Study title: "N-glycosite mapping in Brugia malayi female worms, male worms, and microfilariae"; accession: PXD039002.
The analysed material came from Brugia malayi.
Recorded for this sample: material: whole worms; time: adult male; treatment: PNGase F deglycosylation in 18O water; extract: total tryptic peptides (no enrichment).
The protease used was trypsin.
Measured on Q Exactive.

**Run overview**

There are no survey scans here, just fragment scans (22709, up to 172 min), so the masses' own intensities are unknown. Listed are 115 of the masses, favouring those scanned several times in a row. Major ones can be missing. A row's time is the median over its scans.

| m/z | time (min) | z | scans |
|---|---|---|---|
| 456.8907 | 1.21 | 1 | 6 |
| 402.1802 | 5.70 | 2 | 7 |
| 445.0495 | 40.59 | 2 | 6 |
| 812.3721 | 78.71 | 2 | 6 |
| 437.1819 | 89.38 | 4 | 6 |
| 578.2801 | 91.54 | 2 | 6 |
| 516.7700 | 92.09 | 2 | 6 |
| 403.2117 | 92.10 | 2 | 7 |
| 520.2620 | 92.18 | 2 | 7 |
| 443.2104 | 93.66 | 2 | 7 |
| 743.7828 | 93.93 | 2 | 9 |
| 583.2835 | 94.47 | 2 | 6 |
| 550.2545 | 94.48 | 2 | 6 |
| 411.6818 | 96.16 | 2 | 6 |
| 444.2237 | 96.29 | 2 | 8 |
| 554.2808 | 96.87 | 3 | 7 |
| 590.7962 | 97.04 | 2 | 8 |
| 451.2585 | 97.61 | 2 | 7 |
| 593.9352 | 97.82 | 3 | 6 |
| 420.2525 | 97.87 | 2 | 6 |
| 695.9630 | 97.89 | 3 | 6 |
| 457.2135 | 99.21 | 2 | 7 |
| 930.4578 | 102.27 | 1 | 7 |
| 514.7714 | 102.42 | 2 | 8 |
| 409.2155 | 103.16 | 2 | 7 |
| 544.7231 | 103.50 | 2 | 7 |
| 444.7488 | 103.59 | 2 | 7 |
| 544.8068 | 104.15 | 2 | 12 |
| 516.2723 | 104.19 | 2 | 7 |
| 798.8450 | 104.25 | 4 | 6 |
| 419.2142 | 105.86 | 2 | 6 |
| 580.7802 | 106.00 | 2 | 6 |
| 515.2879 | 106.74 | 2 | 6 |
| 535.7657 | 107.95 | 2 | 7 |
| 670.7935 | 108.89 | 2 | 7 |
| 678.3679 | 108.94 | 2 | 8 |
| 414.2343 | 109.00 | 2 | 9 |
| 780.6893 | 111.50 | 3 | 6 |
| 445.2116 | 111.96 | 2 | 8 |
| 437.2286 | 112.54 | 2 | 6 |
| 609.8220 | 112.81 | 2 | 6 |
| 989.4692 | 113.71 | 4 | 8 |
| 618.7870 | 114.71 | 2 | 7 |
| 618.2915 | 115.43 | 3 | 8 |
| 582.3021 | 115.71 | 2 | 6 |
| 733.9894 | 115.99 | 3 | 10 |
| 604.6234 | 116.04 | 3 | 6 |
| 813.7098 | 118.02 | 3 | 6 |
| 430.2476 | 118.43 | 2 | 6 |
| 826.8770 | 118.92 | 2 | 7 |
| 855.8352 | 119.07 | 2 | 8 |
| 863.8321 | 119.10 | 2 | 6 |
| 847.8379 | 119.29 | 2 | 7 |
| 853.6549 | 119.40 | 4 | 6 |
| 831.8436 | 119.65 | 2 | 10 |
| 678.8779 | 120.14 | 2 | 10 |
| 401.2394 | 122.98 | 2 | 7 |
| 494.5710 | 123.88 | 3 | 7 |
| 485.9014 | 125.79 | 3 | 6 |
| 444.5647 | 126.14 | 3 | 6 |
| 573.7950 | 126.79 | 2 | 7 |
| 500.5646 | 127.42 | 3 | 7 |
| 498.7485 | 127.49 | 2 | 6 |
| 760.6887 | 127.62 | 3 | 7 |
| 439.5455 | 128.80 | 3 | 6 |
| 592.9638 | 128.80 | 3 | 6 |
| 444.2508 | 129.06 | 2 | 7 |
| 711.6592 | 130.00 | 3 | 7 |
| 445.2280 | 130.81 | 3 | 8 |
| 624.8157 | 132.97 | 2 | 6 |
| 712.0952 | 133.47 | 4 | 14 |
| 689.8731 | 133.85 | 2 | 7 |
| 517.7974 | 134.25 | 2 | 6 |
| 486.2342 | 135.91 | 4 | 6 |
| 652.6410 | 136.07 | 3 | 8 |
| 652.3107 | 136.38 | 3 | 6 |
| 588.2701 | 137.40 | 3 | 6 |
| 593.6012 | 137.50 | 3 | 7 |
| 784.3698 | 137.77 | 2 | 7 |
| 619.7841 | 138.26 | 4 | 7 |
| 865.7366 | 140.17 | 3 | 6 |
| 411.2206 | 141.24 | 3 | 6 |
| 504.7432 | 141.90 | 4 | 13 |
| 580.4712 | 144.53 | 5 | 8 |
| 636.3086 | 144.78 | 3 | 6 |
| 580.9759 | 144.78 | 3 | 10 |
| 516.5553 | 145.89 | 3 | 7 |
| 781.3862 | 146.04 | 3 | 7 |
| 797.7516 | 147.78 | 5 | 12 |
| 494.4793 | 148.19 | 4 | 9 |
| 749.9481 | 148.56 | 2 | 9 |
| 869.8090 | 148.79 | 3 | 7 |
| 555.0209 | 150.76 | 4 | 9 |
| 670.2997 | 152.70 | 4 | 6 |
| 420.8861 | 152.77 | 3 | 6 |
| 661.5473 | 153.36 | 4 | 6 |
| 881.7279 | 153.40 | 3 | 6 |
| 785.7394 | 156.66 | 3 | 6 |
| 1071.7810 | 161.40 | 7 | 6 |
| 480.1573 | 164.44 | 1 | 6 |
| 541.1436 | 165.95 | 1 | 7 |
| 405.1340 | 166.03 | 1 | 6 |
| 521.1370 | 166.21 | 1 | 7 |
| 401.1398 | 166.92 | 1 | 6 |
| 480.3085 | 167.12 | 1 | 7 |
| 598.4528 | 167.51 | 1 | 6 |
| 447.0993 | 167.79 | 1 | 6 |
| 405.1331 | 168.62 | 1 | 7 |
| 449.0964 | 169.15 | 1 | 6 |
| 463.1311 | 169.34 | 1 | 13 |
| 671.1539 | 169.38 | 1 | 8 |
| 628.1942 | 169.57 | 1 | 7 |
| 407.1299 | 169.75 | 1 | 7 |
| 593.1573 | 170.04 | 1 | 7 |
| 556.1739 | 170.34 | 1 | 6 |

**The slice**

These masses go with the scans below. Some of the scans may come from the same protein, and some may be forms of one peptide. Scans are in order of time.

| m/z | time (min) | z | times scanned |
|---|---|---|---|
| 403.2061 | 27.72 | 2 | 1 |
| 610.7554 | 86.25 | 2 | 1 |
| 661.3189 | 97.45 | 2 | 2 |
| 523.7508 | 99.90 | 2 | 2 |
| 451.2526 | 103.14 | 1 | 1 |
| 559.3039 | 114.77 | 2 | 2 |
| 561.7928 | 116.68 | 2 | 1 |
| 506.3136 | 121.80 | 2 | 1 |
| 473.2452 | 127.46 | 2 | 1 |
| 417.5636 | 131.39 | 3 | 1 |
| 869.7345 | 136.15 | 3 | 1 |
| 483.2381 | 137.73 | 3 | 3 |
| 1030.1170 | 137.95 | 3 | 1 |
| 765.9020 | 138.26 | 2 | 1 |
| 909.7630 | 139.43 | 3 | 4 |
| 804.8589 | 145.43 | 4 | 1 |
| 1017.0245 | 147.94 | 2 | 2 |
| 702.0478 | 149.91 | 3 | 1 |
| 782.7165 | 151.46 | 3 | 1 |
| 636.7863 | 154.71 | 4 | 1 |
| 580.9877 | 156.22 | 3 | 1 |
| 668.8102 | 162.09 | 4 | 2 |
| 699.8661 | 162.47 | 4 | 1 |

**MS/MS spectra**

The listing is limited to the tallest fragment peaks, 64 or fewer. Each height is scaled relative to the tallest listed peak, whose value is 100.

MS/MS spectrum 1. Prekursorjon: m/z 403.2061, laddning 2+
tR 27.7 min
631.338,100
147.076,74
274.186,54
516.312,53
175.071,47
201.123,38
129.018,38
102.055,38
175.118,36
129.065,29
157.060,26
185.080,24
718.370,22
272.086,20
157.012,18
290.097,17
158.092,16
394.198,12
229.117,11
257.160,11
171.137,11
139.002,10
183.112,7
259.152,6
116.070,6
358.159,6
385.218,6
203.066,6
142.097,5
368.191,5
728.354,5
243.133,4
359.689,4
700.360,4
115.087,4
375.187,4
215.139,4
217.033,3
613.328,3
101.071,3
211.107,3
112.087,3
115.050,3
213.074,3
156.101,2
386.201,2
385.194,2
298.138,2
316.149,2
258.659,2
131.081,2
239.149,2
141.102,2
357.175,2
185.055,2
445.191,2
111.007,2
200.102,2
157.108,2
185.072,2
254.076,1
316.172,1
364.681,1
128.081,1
Interpreted peaks:
175.118,y1
274.186,y2
516.312,y4
258.659,y4^2+
631.338,y5
316.172,y5^2+
718.370,y6
359.689,y6^2+
175.071,b2
290.097,b3
157.108,y1-18
158.092,y1-17
257.160,y2-17
385.218,y3-18
386.201,y3-17
613.328,y5-18
700.360,y6-18
157.060,b2-18
272.086,b3-18
147.076,a2
394.198,prec-18^2+
185.055,SD-18 internal
201.123,DI-28 internal
203.066,SD internal
215.139,IE-28 internal
229.117,DI internal
243.133,IE internal
298.138,SDI-18 internal
316.149,SDI internal
358.159,DIE internal
445.191,SDIE internal
102.055,Imm-E
112.087,Imm-R-17
Best hit: SSDIEVR, 99%
Protein: Bm6990 (Bm6990, A0A1U7F3R9)

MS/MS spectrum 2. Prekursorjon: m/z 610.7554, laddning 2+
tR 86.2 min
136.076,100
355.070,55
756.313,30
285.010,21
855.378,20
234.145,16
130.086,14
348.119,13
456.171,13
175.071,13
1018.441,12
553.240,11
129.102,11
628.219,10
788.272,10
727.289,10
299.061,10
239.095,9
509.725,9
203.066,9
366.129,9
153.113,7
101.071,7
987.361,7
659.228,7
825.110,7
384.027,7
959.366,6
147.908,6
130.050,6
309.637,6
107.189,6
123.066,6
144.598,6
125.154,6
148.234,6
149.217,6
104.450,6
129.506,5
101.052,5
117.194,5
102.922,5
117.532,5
Interpreted peaks: no ion series assigned
Best hit: unassigned

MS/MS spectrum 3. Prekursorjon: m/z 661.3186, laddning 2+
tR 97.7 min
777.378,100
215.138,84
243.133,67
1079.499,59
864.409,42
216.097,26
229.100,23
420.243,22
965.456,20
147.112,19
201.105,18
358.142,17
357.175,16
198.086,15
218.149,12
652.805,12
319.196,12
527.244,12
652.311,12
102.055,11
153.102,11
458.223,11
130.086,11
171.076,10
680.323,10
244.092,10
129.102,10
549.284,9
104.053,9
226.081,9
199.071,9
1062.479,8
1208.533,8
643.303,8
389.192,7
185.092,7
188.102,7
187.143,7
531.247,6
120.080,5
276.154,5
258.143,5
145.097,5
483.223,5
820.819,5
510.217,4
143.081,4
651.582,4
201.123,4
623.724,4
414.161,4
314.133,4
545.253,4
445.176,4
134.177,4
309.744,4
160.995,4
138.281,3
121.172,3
Interpreted peaks:
147.112,y1
218.149,y2
319.196,y3
420.243,y4
549.284,y5
680.323,y6
777.378,y7
389.192,y7^2+
864.409,y8
965.456,y9
1079.499,y10
1208.533,y11
243.133,b2
357.175,b3
458.223,b4
545.253,b5
129.102,y1-18
130.086,y1-17
201.123,y2-17
1062.479,y10-17
531.247,y10-18^2+
527.244,b5-18
215.138,a2
652.311,prec-18^2+
652.805,prec-17^2+
185.092,SP internal
188.102,NT-28 internal
198.086,NT-18 internal
201.105,PM-28 internal
216.097,NT internal
226.081,EN-18 internal
229.100,PM internal
244.092,EN internal
358.142,PME internal
445.176,SPME internal
102.055,Imm-E
104.053,Imm-M
Best hit: LENTSPMETTAK, 99%
Protein: Bm6990 (Bm6990, A0A1U7F3R9)

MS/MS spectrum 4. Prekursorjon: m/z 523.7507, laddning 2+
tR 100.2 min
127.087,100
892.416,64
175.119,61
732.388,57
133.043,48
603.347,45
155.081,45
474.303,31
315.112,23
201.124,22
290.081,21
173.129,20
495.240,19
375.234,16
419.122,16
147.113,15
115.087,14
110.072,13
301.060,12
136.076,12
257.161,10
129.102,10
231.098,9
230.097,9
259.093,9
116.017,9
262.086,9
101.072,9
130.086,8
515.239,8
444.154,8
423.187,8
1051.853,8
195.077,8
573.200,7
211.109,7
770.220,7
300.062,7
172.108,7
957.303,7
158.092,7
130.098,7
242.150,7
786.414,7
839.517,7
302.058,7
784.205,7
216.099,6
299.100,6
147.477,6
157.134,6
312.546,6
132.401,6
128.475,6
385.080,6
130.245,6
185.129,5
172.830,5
Interpreted peaks:
175.119,y1
375.234,y3
474.303,y4
603.347,y5
732.388,y6
892.416,y7
495.240,y8^2+
155.081,b2
315.112,b3
444.154,b4
573.200,b5
158.092,y1-17
257.161,y2-17
127.087,a2
515.239,prec-17^2+
173.129,VT-28 internal
201.124,VT internal
231.098,EE-28 internal
259.093,EE internal
262.086,C[+57.0215]E-28 internal
290.081,C[+57.0215]E internal
419.122,C[+57.0215]EE internal
133.043,Imm-C(cam)
Best hit: GPC[+57.0215]EEVTVR, 99%
Protein: Bm6990 (Bm6990, A0A1U7F3R9)

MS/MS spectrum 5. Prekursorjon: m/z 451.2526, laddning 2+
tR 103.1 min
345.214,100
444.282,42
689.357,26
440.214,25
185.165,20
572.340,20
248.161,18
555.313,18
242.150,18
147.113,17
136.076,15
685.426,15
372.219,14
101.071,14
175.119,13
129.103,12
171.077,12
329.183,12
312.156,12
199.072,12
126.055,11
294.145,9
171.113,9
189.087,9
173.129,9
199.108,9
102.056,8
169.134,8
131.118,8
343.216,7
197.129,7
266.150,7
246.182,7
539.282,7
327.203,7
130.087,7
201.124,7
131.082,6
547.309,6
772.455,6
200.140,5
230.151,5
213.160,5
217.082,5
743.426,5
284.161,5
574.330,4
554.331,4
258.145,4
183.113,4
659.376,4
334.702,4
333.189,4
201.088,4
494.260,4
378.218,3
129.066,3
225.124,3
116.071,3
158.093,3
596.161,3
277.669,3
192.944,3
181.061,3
Interpreted peaks:
147.113,y1
248.161,y2
345.214,y3
444.282,y4
572.340,y5
685.426,y6
343.216,y6^2+
772.455,y7
217.082,b2
129.103,y1-18
130.087,y1-17
230.151,y2-18
327.203,y3-18
554.331,y5-18
555.313,y5-17
277.669,y5-18^2+
334.702,y6-17^2+
378.218,y7-17^2+
199.072,b2-18
312.156,b3-18
440.214,b4-18
539.282,b5-18
102.056,a1
189.087,a2
169.134,VP-28 internal
171.113,PT-28 internal
173.129,SL-28 internal
183.113,SL-18 internal
197.129,VP internal
199.108,PT internal
201.124,SL internal
242.150,LQ internal
329.183,SLQ internal
101.071,Imm-Q
Best hit: ESLQVPTK, 99%
Protein: Bm10378 (bma-exc-4, A0A0J9XYJ1)

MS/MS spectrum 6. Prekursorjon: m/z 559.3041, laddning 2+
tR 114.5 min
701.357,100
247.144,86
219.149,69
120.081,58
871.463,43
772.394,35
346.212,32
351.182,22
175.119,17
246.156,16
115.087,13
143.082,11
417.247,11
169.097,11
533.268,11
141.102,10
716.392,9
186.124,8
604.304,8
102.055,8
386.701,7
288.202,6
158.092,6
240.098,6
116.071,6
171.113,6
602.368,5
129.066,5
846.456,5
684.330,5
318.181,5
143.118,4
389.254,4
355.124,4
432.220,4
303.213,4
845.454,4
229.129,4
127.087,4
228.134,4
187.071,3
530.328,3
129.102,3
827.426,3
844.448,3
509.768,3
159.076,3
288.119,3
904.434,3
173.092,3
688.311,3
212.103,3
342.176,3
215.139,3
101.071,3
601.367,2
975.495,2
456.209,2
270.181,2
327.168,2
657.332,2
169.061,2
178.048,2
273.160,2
Interpreted peaks:
175.119,y1
246.156,y2
432.220,y4
533.268,y5
604.304,y6
701.357,y7
351.182,y7^2+
772.394,y8
386.701,y8^2+
871.463,y9
509.768,y10^2+
247.144,b2
346.212,b3
417.247,b4
158.092,y1-17
684.330,y7-17
342.176,y7-18^2+
219.149,a2
389.254,a4
141.102,AP-28 internal
143.118,VA-28 internal
159.076,TG internal
169.061,GE-18 internal
169.097,AP internal
171.113,VA internal
173.092,AT internal
187.071,GE internal
288.119,TGE internal
318.181,FVA internal
327.168,PATG internal
456.209,PATGE internal
102.055,Imm-E
120.081,Imm-F
Best hit: VFVAPATGEAR, 99%
Protein: Bm6990 (Bm6990, A0A1U7F3R9)
Apparently also in the isolation window: AAEQDAIELR (2+), giving b2 143.082, y2 288.202, y4 530.328, y5 601.367, y6 716.392, y7 844.448

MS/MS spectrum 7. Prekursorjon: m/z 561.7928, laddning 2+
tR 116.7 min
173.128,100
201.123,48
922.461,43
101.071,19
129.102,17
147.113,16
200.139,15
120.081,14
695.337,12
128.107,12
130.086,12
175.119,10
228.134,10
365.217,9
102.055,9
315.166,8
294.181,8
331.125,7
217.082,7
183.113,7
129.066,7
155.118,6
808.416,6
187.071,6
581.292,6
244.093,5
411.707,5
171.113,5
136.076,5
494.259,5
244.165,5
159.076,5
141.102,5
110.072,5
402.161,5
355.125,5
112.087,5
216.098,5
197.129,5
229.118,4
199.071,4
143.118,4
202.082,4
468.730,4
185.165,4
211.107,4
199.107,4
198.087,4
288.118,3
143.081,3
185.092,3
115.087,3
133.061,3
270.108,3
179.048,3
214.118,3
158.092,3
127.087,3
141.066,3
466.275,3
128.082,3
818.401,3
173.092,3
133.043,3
Interpreted peaks:
147.113,y1
294.181,y2
365.217,y3
494.259,y4
581.292,y5
695.337,y6
808.416,y7
922.461,y8
201.123,b2
315.166,b3
129.102,y1-18
130.086,y1-17
183.113,b2-18
173.128,a2
199.071,SE-18 internal
200.139,NI-28 internal
202.082,NS internal
214.118,VN internal
217.082,SE internal
228.134,NI internal
270.108,SEA-18 internal
288.118,SEA internal
331.125,NSE internal
402.161,NSEA internal
102.055,Imm-E
120.081,Imm-F
Best hit: TVNINSEAFK, 99%
Protein: Bm10378 (bma-exc-4, A0A0J9XYJ1)

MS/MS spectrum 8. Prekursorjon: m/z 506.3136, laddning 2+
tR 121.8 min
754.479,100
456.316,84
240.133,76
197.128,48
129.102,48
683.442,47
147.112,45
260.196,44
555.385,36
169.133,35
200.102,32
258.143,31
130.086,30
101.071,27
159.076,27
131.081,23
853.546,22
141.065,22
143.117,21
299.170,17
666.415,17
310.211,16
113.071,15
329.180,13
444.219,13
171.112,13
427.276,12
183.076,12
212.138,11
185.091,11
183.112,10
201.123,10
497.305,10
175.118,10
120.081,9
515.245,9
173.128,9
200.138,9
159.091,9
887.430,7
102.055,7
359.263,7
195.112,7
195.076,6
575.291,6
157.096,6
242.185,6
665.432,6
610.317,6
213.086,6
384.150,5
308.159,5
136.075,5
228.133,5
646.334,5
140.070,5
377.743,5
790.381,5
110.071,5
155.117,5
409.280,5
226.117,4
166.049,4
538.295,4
Interpreted peaks:
147.112,y1
260.196,y2
359.263,y3
456.316,y4
555.385,y5
683.442,y6
754.479,y7
377.743,y7^2+
853.546,y8
427.276,y8^2+
159.076,b2
258.143,b3
329.180,b4
129.102,y1-18
130.086,y1-17
242.185,y2-18
666.415,y6-17
141.065,b2-18
240.133,b3-18
538.295,b6-18
131.081,a2
497.305,prec-18^2+
143.117,VA-28 internal
169.133,VP-28 internal
171.112,VA internal
173.128,TV-28 internal
183.112,TV-18 internal
197.128,VP internal
200.102,AQ internal
200.138,QV-28 internal
201.123,TV internal
228.133,QV internal
299.170,VAQ internal
310.211,PVL internal
409.280,VPVL internal
101.071,Imm-Q
Best hit: GTVAQVPVLK, 99%
Protein: Bm6990 (Bm6990, A0A1U7F3R9)

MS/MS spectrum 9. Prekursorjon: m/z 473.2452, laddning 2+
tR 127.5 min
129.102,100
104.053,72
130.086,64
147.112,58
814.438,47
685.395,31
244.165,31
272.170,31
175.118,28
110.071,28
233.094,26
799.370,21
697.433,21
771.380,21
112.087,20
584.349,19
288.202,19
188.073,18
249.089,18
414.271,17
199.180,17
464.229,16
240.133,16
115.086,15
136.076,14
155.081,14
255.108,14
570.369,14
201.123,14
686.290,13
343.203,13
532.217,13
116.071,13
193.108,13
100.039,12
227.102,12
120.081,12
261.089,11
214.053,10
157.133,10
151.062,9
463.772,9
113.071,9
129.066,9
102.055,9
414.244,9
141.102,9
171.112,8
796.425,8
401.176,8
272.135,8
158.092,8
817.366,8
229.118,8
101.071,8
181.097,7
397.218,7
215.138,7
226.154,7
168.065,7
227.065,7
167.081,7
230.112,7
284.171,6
Interpreted peaks:
147.112,y1
414.271,y4
570.369,y5
685.395,y6
343.203,y6^2+
814.438,y7
261.089,b2
532.217,b4
686.290,b6
799.370,b7
129.102,y1-18
130.086,y1-17
796.425,y7-18
233.094,a2
771.380,a7
401.176,EDR internal
102.055,Imm-E
104.053,Imm-M
112.087,Imm-R-17
Best hit: MEDRPGLK, 99%
Protein: Glutathione S-transferase (Bma-gst-1, A0A0H5S7P0)

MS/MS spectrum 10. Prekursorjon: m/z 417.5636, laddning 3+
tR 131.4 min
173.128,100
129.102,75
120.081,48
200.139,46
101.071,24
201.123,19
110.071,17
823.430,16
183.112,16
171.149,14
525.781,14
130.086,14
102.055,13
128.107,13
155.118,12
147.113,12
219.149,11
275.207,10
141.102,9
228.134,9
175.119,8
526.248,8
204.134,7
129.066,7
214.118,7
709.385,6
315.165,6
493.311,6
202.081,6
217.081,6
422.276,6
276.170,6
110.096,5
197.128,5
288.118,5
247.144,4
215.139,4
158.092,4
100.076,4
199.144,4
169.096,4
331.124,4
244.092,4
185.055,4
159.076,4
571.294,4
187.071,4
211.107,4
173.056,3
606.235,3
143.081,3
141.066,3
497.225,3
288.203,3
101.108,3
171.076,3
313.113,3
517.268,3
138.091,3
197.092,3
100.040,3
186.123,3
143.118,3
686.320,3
Relative to scan 7, the neutral mass is about 128.10 Da heavier. The peaks in common include that scan's b2, b3 and y1. Moved by the same mass: that scan's y2 to 422.276 (y3 here), y3 to 493.311 (y4 here), y5 to 709.385 (y6 here), y6 to 823.430 (y7 here).
Interpreted peaks:
147.113,y1
275.207,y2
422.276,y3
493.311,y4
709.385,y6
823.430,y7
525.781,y9^2+
201.123,b2
315.165,b3
129.102,y1-18
130.086,y1-17
517.268,y9-17^2+
183.112,b2-18
173.128,a2
186.123,VN-28 internal
200.139,NI-28 internal
202.081,NS internal
214.118,VN internal
217.081,SE internal
228.134,NI internal
276.170,FK internal
288.118,SEA internal
313.113,NSE-18 internal
331.124,NSE internal
101.108,Imm-K
102.055,Imm-E
120.081,Imm-F
Best hit: TVNINSEAFKK, 99%
Protein: Bm10378 (bma-exc-4, A0A0J9XYJ1)

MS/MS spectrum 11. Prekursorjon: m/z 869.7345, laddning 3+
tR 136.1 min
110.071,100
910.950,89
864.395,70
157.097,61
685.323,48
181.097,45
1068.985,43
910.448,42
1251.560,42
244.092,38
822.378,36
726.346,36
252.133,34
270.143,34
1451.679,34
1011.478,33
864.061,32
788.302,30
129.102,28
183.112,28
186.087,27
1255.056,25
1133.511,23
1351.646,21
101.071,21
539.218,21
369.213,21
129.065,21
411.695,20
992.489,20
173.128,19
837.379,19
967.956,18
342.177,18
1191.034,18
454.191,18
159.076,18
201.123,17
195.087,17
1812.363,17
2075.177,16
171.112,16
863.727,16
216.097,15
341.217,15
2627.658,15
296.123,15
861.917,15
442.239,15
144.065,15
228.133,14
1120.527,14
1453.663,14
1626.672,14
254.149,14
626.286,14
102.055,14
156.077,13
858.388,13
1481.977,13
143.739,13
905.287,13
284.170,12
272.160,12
Interpreted peaks:
284.170,y2
442.239,y4
685.323,y7
822.378,y8
411.695,y8^2+
992.489,y10
1251.560,y13
626.286,y13^2+
1451.679,y15
726.346,y15^2+
861.917,y18^2+
910.448,y19^2+
967.956,y20^2+
1011.478,y21^2+
1068.985,y22^2+
1133.511,y23^2+
157.097,b2
228.133,b3
342.177,b4
788.302,b8
454.191,b5-17
129.102,a2
863.727,prec-18^3+
864.061,prec-17^3+
101.071,GA-28 internal
129.065,GA internal
159.076,TG internal
171.112,AV internal
173.128,VT-28 internal
183.112,VT-18 internal
186.087,AN internal
195.087,HG internal
201.123,VT internal
216.097,NE-28 internal
244.092,NE internal
252.133,PTA-18 internal
254.149,TAV-18 internal
270.143,PTA internal
272.160,TAV internal
369.213,PTAV internal
102.055,Imm-E
110.071,Imm-H
864.395,prec-17^3+ iso1
910.950,y19^2+ iso1
Best hit: VGANEDSDPTAVTVSGDGIHGGETGHK, 99%
Protein: Bm6990 (Bm6990, A0A1U7F3R9)

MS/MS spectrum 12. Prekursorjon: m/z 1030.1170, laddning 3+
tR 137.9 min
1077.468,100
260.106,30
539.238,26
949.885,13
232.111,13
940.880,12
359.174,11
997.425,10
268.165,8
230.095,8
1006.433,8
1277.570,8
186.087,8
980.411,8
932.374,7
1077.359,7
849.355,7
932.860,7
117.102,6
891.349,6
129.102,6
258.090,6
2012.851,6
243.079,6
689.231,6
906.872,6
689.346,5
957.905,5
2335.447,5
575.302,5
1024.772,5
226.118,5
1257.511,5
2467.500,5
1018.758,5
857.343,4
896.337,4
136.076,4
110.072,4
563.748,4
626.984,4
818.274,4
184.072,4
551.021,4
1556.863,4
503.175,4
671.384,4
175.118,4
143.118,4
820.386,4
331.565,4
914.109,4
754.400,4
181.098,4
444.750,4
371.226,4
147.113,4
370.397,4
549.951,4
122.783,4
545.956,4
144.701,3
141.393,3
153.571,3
Interpreted peaks:
147.113,y1
575.302,y5
689.346,y6
820.386,y7
980.411,y8
1077.468,y9
539.238,y9^2+
260.106,b2
359.174,b3
849.355,b15^2+
949.885,b17^2+
1006.433,b18^2+
1257.511,b22^2+
129.102,y1-18
371.226,y3-18
940.880,b17-18^2+
997.425,b18-18^2+
232.111,a2
186.087,AN internal
230.095,PC[+57.0215]-28 internal
258.090,PC[+57.0215] internal
503.175,PC[+57.0215]MN internal
110.072,Imm-H
Best hit: VC[+57.0215]VLGDQQHC[+57.0215]DEANANSIPC[+57.0215]MNADELK, 90%
Protein: Ribosomal protein (bma-rpl-1, A0A0J9Y0D6)

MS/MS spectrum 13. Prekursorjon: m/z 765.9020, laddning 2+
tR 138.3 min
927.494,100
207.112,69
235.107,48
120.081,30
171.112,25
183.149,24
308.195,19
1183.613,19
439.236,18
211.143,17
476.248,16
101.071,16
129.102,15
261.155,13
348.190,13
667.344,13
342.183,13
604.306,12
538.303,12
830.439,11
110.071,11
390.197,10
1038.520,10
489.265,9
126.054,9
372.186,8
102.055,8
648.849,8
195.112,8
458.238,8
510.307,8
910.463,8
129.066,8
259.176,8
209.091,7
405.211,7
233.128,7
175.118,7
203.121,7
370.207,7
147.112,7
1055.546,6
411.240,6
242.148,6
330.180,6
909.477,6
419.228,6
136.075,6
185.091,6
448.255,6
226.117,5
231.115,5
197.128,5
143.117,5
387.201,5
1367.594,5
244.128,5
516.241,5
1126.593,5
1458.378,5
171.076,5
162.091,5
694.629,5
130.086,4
Interpreted peaks:
147.112,y1
261.155,y2
390.197,y3
489.265,y4
830.439,y7
927.494,y8
1055.546,y9
1126.593,y10
1183.613,y11
648.849,y12^2+
235.107,b2
348.190,b3
405.211,b4
476.248,b5
604.306,b6
129.102,y1-18
130.086,y1-17
244.128,y2-17
372.186,y3-18
909.477,y8-18
910.463,y8-17
1038.520,y9-17
330.180,b3-18
387.201,b4-18
458.238,b5-18
207.112,a2
448.255,a5
129.066,GA internal
143.117,LG-28 internal
171.112,LG internal
183.149,PI-28 internal
195.112,PP internal
203.121,MV-28 internal
211.143,PI internal
226.117,QP internal
231.115,MV internal
242.148,LGA internal
308.195,PPI internal
342.183,PIM internal
370.207,LGAQ internal
439.236,PPIM internal
538.303,PPIMV internal
667.344,PPIMVE internal
101.071,Imm-Q
102.055,Imm-E
120.081,Imm-F
Best hit: SFLGAQPPIMVENK, 99%
Protein: Bm10378 (bma-exc-4, A0A0J9XYJ1)

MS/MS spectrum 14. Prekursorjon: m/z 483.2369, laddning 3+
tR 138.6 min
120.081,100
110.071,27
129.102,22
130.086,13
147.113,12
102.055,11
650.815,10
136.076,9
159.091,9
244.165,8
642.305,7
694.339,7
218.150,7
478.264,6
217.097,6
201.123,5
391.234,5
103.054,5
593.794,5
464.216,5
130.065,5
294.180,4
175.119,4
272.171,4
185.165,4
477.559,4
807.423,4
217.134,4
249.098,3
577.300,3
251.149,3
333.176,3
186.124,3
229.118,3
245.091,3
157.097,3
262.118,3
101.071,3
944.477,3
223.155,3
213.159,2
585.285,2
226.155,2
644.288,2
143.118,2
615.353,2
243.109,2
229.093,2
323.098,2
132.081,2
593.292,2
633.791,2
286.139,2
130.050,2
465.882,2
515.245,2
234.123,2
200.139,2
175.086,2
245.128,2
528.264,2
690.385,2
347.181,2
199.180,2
Interpreted peaks:
147.113,y1
294.180,y2
391.234,y3
478.264,y4
593.292,y5
694.339,y6
807.423,y7
944.477,y8
593.794,y10^2+
650.815,y11^2+
262.118,b2
129.102,y1-18
130.086,y1-17
528.264,y9-17^2+
585.285,y10-17^2+
245.091,b2-17
234.123,a2
477.559,prec-17^3+
217.134,PF-28 internal
223.155,HI-28 internal
229.093,NN internal
243.109,NQ internal
245.128,PF internal
251.149,HI internal
101.071,Imm-Q
110.071,Imm-H
120.081,Imm-F
Best hit: FNNQHITDSPFK, 99%
Protein: Bm6990 (Bm6990, A0A1U7F3R9)

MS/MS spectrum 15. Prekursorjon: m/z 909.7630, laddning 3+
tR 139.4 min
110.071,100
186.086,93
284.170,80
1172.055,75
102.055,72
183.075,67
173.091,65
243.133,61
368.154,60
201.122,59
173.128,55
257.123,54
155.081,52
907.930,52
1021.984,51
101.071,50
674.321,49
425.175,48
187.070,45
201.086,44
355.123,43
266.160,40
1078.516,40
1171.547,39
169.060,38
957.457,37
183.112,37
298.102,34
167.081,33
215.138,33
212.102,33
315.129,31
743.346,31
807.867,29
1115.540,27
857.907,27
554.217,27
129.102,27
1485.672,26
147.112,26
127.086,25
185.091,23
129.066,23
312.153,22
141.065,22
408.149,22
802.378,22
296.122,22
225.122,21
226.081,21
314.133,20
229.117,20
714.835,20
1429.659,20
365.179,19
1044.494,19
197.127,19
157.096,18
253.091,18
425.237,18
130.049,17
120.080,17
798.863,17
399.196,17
Interpreted peaks:
147.112,y1
284.170,y2
399.196,y3
674.321,y5
802.378,y6
1044.494,y8
1115.540,y9
714.835,y12^2+
1485.672,y13
743.346,y13^2+
807.867,y14^2+
907.930,y16^2+
957.457,y17^2+
1021.984,y18^2+
1078.516,y19^2+
1171.547,y21^2+
201.086,b2
129.102,y1-18
266.160,y2-18
798.863,y14-18^2+
183.075,b2-18
368.154,b4-18
425.175,b5-18
554.217,b6-18
102.055,a1
173.091,a2
127.086,GP-28 internal
129.066,AG internal
155.081,GP internal
157.096,PS-28 internal
167.081,PS-18 internal
169.060,GE-18 internal
173.128,VT-28 internal
183.112,VT-18 internal
185.091,PS internal
186.086,GQ internal
187.070,GE internal
201.122,VT internal
215.138,EL-28 internal
225.122,EL-18 internal
229.117,EV internal
243.133,EL internal
253.091,DH internal
257.123,AGQ internal
296.122,PSE-18 internal
314.133,PSE internal
315.129,QGE internal
101.071,Imm-Q
110.071,Imm-H
120.080,Imm-F
1172.055,y21^2+ iso1
Best hit: EAGQGELEVTVEGPSEAELQFQDHK, 99%
Protein: Bm6990 (Bm6990, A0A1U7F3R9)

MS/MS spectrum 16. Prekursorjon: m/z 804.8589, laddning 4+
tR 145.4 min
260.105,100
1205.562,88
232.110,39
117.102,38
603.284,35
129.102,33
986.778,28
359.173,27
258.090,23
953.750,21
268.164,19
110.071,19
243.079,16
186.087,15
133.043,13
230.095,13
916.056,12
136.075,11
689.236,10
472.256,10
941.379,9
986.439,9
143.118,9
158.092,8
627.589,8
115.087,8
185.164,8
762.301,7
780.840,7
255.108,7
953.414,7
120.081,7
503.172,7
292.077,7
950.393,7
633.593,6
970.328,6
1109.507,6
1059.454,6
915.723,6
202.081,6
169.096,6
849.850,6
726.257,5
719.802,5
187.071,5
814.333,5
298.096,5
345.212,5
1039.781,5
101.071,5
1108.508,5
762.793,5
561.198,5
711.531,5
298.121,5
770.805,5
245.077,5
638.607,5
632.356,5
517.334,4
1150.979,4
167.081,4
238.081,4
Relative to scan 12, this peptide measures about 128.08 Da heavier. The peaks in common include that scan's b2 and b3. Shifted by that mass, divided by the ion's charge: that scan's y8 to 1108.508 (y9 here), y9 to 1205.562 (y10 here), y9^2+ to 603.284 (y10^2+ here).
Interpreted peaks:
517.334,y4
632.356,y5
1108.508,y9
1205.562,y10
603.284,y10^2+
915.723,y24^3+
953.414,y25^3+
986.439,y26^3+
1039.781,y27^3+
260.105,b2
359.173,b3
472.256,b4
129.102,y1-18
941.379,b17-17^2+
232.110,a2
158.092,AN-28 internal
186.087,AN internal
187.071,AD internal
202.081,NS internal
230.095,PC[+57.0215]-28 internal
245.077,DE internal
258.090,PC[+57.0215] internal
292.077,C[+57.0215]M internal
298.096,HC[+57.0215] internal
503.172,PC[+57.0215]MN internal
689.236,PC[+57.0215]MNAD internal
101.071,Imm-Q
110.071,Imm-H
133.043,Imm-C(cam)
916.056,y24^3+ iso1
953.750,y25^3+ iso1
986.778,y26^3+ iso1
1109.507,y9 iso1
Best hit: VC[+57.0215]VLGDQQHC[+57.0215]DEANANSIPC[+57.0215]MNADELKK, 90%
Protein: Ribosomal protein (bma-rpl-1, A0A0J9Y0D6)

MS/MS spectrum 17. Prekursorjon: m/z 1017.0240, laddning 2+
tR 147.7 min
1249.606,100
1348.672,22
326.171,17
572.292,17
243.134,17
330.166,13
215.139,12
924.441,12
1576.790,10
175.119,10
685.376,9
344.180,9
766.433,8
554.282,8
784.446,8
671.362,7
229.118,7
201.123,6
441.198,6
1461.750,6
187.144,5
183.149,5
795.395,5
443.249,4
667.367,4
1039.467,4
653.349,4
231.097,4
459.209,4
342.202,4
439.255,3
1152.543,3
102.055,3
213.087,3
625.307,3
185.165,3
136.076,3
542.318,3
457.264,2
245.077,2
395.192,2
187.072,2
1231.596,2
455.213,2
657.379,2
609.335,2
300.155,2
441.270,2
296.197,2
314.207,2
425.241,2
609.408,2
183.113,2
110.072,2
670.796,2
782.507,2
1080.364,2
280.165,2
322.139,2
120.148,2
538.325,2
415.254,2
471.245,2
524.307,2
Interpreted peaks:
175.119,y1
609.335,y5
795.395,y7
924.441,y8
1039.467,y9
1152.543,y10
1249.606,y11
625.307,y11^2+
1348.672,y12
1461.750,y13
1576.790,y14
243.134,b2
344.180,b3
457.264,b4
572.292,b5
685.376,b6
784.446,b7
1231.596,y11-18
326.171,b3-18
439.255,b4-18
554.282,b5-18
667.367,b6-18
766.433,b7-18
215.139,a2
657.379,a6
187.072,EG internal
201.123,ID-28 internal
213.087,ET-18 internal
229.118,ID internal
231.097,ET internal
245.077,DE internal
322.139,SYA internal
330.166,TID internal
342.202,IDI internal
425.241,DIVP internal
441.270,IDIV internal
443.249,TIDI internal
455.213,PIDE internal
459.209,ETID internal
102.055,Imm-E
136.076,Imm-Y
Best hit: IETIDIVPIDEGESYALR, 99%
Protein: Bm6990 (Bm6990, A0A1U7F3R9)

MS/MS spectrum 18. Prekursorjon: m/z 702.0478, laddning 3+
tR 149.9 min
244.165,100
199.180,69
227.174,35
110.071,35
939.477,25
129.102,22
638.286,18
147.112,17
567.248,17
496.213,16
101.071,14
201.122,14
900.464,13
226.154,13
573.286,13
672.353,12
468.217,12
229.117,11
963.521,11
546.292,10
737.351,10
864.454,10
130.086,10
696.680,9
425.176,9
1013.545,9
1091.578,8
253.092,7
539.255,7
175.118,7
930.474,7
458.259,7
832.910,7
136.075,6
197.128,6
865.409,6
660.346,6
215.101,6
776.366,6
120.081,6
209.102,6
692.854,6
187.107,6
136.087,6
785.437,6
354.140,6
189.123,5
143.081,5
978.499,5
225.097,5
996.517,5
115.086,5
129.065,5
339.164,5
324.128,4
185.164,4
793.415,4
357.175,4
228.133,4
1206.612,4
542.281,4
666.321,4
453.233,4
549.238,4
Interpreted peaks:
147.112,y1
244.165,y2
458.259,y4
573.286,y5
672.353,y6
785.437,y7
900.464,y8
1013.545,y9
939.477,y18^2+
227.174,b2
793.415,b8
864.454,b9
963.521,b10
1091.578,b11
546.292,b11^2+
660.346,b13^2+
129.102,y1-18
130.086,y1-17
226.154,y2-18
996.517,y9-17
930.474,y18-18^2+
199.180,a2
115.086,AA-28 internal
143.081,AA internal
187.107,VD-28 internal
201.122,ID-28 internal
209.102,HA internal
215.101,VD internal
225.097,DH-28 internal
228.133,VQ internal
229.117,ID internal
253.092,DH internal
324.128,DHA internal
354.140,TDH internal
357.175,QID internal
425.176,ATDH internal
101.071,Imm-Q
110.071,Imm-H
Best hit: IIAATDHAAVQIDLVDVDPK, 99%
Protein: 40S ribosomal protein S21 (Bma-rps-21, A0A1I9G276)

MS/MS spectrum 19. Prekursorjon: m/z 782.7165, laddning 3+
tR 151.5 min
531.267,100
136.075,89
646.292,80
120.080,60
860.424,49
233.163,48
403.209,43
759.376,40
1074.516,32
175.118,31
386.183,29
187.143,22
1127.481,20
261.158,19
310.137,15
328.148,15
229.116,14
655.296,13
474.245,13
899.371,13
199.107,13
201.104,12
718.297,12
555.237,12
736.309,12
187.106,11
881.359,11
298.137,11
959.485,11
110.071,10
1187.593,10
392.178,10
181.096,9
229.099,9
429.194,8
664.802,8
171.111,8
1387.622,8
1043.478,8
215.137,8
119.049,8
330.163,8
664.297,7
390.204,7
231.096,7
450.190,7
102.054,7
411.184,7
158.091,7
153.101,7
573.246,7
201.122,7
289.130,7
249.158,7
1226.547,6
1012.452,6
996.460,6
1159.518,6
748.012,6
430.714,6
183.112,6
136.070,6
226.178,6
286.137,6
Interpreted peaks:
175.118,y1
403.209,y3
474.245,y4
531.267,y5
646.292,y6
759.376,y7
860.424,y8
430.714,y8^2+
959.485,y9
1074.516,y10
1187.593,y11
1043.478,y19^2+
261.158,b2
996.460,b9
1159.518,b10
1387.622,b12
158.091,y1-17
289.130,y2-17
386.183,y3-17
229.116,y4-17^2+
233.163,a2
171.111,PT-28 internal
181.096,PT-18 internal
183.112,VT-18 internal
187.143,TL-28 internal
199.107,PT internal
201.104,PM-28 internal
201.122,VT internal
215.137,TL internal
229.099,PM internal
231.096,TE internal
286.137,LDG internal
310.137,PTE-18 internal
328.148,PTE internal
330.163,TLD internal
392.178,YID internal
429.194,PTET internal
555.237,YYID internal
573.246,PTETGS internal
102.054,Imm-E
120.080,Imm-F
136.075,Imm-Y
Best hit: FIPTETGSYYIDVTLDGAPMR, 99%
Protein: Bm6990 (Bm6990, A0A1U7F3R9)

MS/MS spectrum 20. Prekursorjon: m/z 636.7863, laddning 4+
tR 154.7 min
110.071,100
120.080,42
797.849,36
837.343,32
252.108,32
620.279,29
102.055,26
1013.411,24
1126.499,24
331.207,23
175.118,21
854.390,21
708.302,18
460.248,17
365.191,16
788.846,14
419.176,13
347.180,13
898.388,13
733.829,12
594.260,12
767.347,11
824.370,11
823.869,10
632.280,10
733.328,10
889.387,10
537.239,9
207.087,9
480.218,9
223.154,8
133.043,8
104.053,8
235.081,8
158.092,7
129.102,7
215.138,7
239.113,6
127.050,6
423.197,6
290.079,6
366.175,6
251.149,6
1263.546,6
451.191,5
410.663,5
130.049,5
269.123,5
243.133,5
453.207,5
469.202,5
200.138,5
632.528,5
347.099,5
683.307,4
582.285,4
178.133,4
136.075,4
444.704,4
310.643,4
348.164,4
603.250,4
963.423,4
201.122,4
Interpreted peaks:
175.118,y1
331.207,y3
460.248,y4
620.279,y5
310.643,y5^2+
767.347,y6
898.388,y7
1013.411,y8
1126.499,y9
1263.546,y10
632.280,y10^2+
733.328,y12^2+
797.849,y13^2+
854.390,y14^2+
252.108,b2
365.191,b3
480.218,b4
537.239,b5
269.123,b5^2+
594.260,b6
708.302,b7
837.343,b8
419.176,b8^2+
823.869,b15^2+
889.387,b16^2+
158.092,y1-17
603.250,y5-17
788.846,y13-18^2+
235.081,b2-17
347.180,b3-18
348.164,b3-17
410.663,b8-17^2+
632.528,prec-17^4+
215.138,EL-28 internal
223.154,HI-28 internal
239.113,TH internal
243.133,EL internal
251.149,HI internal
290.079,C[+57.0215]E internal
347.099,C[+57.0215]EG internal
366.175,HID internal
469.202,ETTH internal
102.055,Imm-E
104.053,Imm-M
110.071,Imm-H
120.080,Imm-F
133.043,Imm-C(cam)
733.829,y12^2+ iso1
824.370,b15^2+ iso1
Best hit: HNLN[+0.9840]GGNELETTHIDMFC[+57.0215]EGVR, 98%
Protein: Glutathione S-transferase (Bma-gst-1, A0A0H5S7P0)

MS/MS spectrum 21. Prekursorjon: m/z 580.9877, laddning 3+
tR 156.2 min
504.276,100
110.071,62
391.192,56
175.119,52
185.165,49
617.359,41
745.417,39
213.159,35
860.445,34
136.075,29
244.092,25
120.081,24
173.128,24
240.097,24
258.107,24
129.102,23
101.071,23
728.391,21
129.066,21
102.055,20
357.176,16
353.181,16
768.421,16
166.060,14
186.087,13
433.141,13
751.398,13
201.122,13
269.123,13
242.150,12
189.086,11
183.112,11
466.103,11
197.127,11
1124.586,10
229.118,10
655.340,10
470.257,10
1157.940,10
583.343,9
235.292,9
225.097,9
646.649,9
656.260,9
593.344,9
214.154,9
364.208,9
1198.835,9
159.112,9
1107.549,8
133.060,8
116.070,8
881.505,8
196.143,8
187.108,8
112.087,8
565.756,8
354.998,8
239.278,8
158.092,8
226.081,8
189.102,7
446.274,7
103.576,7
Interpreted peaks:
175.119,y1
391.192,y3
504.276,y4
617.359,y5
745.417,y6
860.445,y7
213.159,b2
470.257,b4
583.343,b5
768.421,b7
881.505,b8
1124.586,b10
158.092,y1-17
728.391,y6-17
364.208,y6-18^2+
751.398,b7-17
185.165,a2
173.128,LS-28 internal
183.112,LS-18 internal
186.087,AN internal
201.122,LS internal
214.154,QL-28 internal
229.118,VE internal
240.097,EQ-18 internal
242.150,QL internal
244.092,DQ internal
258.107,EQ internal
357.176,VEQ internal
101.071,Imm-Q
102.055,Imm-E
112.087,Imm-R-17
Best hit: LVEQLANIDQLLSER, 99%
Protein: Bm10378 (bma-exc-4, A0A0J9XYJ1)

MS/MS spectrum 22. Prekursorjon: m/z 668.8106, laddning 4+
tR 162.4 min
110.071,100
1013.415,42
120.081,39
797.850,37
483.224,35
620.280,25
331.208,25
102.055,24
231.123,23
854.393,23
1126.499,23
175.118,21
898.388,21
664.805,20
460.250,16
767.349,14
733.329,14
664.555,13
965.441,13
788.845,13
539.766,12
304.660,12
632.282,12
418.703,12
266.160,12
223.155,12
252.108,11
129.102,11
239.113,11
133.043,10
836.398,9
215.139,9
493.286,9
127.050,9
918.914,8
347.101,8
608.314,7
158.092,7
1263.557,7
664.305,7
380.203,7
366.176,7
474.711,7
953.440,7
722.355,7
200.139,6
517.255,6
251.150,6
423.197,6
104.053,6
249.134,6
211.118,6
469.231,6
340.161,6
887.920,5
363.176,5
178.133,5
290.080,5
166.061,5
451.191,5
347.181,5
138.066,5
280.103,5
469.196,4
Compared with scan 20, the neutral mass is about 128.10 Da heavier. The peaks in common include that scan's y7, y8, y9, y10, y10^2+, y12^2+, y13^2+ and y14^2+. Moved by the same mass: that scan's b2 to 380.203 (b3 here), b3 to 493.286 (b4 here), b4 to 608.314 (b5 here), b6 to 722.355 (b7 here), b7 to 836.398 (b8 here).
Interpreted peaks:
175.118,y1
331.208,y3
460.250,y4
620.280,y5
767.349,y6
898.388,y7
1013.415,y8
1126.499,y9
1263.557,y10
632.282,y10^2+
733.329,y12^2+
797.850,y13^2+
854.393,y14^2+
918.914,y15^2+
266.160,b2
380.203,b3
493.286,b4
608.314,b5
304.660,b5^2+
722.355,b7
836.398,b8
418.703,b8^2+
965.441,b9
483.224,b9^2+
539.766,b10^2+
887.920,b16^2+
953.440,b17^2+
158.092,y1-17
788.845,y13-18^2+
249.134,b2-17
363.176,b3-17
474.711,b9-17^2+
664.305,prec-18^4+
664.555,prec-17^4+
211.118,TH-28 internal
223.155,HI-28 internal
239.113,TH internal
251.150,HI internal
252.108,HN internal
290.080,C[+57.0215]E internal
340.161,TTH internal
347.101,C[+57.0215]EG internal
366.176,HID internal
102.055,Imm-E
104.053,Imm-M
110.071,Imm-H
120.081,Imm-F
133.043,Imm-C(cam)
664.805,prec-17^4+ iso1
Best hit: KHNLN[+0.9840]GGNELETTHIDMFC[+57.0215]EGVR, 98%
Protein: Glutathione S-transferase (Bma-gst-1, A0A0H5S7P0)

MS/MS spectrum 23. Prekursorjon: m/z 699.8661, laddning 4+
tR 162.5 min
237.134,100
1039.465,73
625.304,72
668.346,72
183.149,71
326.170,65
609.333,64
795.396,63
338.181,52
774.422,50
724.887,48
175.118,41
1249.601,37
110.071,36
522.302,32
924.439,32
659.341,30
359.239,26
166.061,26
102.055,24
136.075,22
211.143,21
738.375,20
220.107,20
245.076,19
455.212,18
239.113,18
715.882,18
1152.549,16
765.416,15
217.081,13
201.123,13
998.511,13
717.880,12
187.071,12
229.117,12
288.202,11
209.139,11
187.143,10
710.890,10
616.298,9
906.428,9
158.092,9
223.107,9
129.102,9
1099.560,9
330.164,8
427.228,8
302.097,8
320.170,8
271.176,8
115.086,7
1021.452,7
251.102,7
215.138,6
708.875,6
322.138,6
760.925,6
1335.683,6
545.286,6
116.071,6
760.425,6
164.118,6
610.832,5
Relative to scan 17, the neutral mass is about 763.40 Da heavier. The peaks in common include scan 17's y1, y5, y7, y8, y9, y10, y11 and y11^2+. Shifted by that mass: that scan's b5 to 1335.683 (b12 here).
Interpreted peaks:
175.118,y1
288.202,y2
359.239,y3
522.302,y4
609.333,y5
738.375,y6
795.396,y7
924.439,y8
1039.465,y9
1152.549,y10
1249.601,y11
625.304,y11^2+
237.134,b2
338.181,b3
610.832,b11^2+
1335.683,b12
668.346,b12^2+
724.887,b13^2+
774.422,b14^2+
158.092,y1-17
271.176,y2-17
906.428,y8-18
1021.452,y9-18
616.298,y11-18^2+
320.170,b3-18
545.286,b10-18^2+
659.341,b12-18^2+
715.882,b13-18^2+
765.416,b14-18^2+
209.139,a2
183.149,PI-28 internal
187.071,EG internal
187.143,TI-28 internal
201.123,ID-28 internal
211.143,PI internal
215.138,TI internal
217.081,ES internal
223.107,SY-28 internal
229.117,ID internal
239.113,HT internal
245.076,DE internal
251.102,SY internal
302.097,DEG internal
322.138,SYA internal
326.170,PID internal
330.164,TID internal
427.228,PSNK internal
455.212,PIDE internal
102.055,Imm-E
110.071,Imm-H
136.075,Imm-Y
Best hit: VHTPSNKIETIDIVPIDEGESYALR, 99%
Protein: Bm6990 (Bm6990, A0A1U7F3R9)

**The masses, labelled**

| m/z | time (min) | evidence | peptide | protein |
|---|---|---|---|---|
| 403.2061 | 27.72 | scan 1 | SSDIEVR | Bm6990 (A0A1U7F3R9) |
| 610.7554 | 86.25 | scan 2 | not assigned | - |
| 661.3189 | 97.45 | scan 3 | LENTSPMETTAK | Bm6990 (A0A1U7F3R9) |
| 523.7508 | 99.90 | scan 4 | GPC[+57.0215]EEVTVR | Bm6990 (A0A1U7F3R9) |
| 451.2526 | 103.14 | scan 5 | ESLQVPTK | bma-exc-4 |
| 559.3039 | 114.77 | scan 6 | VFVAPATGEAR | Bm6990 (A0A1U7F3R9) |
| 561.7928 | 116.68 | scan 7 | TVNINSEAFK | bma-exc-4 |
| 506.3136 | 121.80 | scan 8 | GTVAQVPVLK | Bm6990 (A0A1U7F3R9) |
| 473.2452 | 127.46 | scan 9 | MEDRPGLK | Bma-gst-1 |
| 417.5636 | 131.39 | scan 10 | TVNINSEAFKK | bma-exc-4 |
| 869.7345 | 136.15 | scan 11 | VGANEDSDPTAVTVSGDGIHGGETGHK | Bm6990 (A0A1U7F3R9) |
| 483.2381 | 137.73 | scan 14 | FNNQHITDSPFK | Bm6990 (A0A1U7F3R9) |
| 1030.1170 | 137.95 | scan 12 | VC[+57.0215]VLGDQQHC[+57.0215]DEANANSIPC[+57.0215]MNADELK | bma-rpl-1 |
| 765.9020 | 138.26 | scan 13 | SFLGAQPPIMVENK | bma-exc-4 |
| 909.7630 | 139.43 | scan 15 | EAGQGELEVTVEGPSEAELQFQDHK | Bm6990 (A0A1U7F3R9) |
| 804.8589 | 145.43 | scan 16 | VC[+57.0215]VLGDQQHC[+57.0215]DEANANSIPC[+57.0215]MNADELKK | bma-rpl-1 |
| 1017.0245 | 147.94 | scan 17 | IETIDIVPIDEGESYALR | Bm6990 (A0A1U7F3R9) |
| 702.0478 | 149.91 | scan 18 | IIAATDHAAVQIDLVDVDPK | Bma-rps-21 |
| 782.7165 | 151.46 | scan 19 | FIPTETGSYYIDVTLDGAPMR | Bm6990 (A0A1U7F3R9) |
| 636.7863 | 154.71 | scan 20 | HNLN[+0.9840]GGNELETTHIDMFC[+57.0215]EGVR | Bma-gst-1 |
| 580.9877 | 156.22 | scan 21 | LVEQLANIDQLLSER | bma-exc-4 |
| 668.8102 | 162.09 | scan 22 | KHNLN[+0.9840]GGNELETTHIDMFC[+57.0215]EGVR | Bma-gst-1 |
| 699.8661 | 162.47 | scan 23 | VHTPSNKIETIDIVPIDEGESYALR | Bm6990 (A0A1U7F3R9) |

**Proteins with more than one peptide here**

- Scans 1, 3, 4, 6, 8, 11, 14, 15, 17, 19 and 23: 11 peptides of Bm6990 (Bm6990, A0A1U7F3R9). These scans cover residues 1711-1722, 1730-1736, 1810-1834, 1856-1878, 1912-1957, 1965-1991, 2086-2095 and 2140-2148 of its 2187 residues.
- Scans 5, 7, 10, 13 and 21: 5 peptides of Bm10378 (bma-exc-4, A0A0J9XYJ1). These scans cover residues 65-89, 168-182 and 264-271 of its 291 residues.
- Scans 9, 20 and 22: 3 peptides of Glutathione S-transferase (Bma-gst-1, A0A0H5S7P0). These scans cover residues 73-95 and 182-189 of its 208 residues.
- Scans 12 and 16: 2 peptides of Ribosomal protein (bma-rpl-1, A0A0J9Y0D6). These scans cover residues 64-91 of its 216 residues.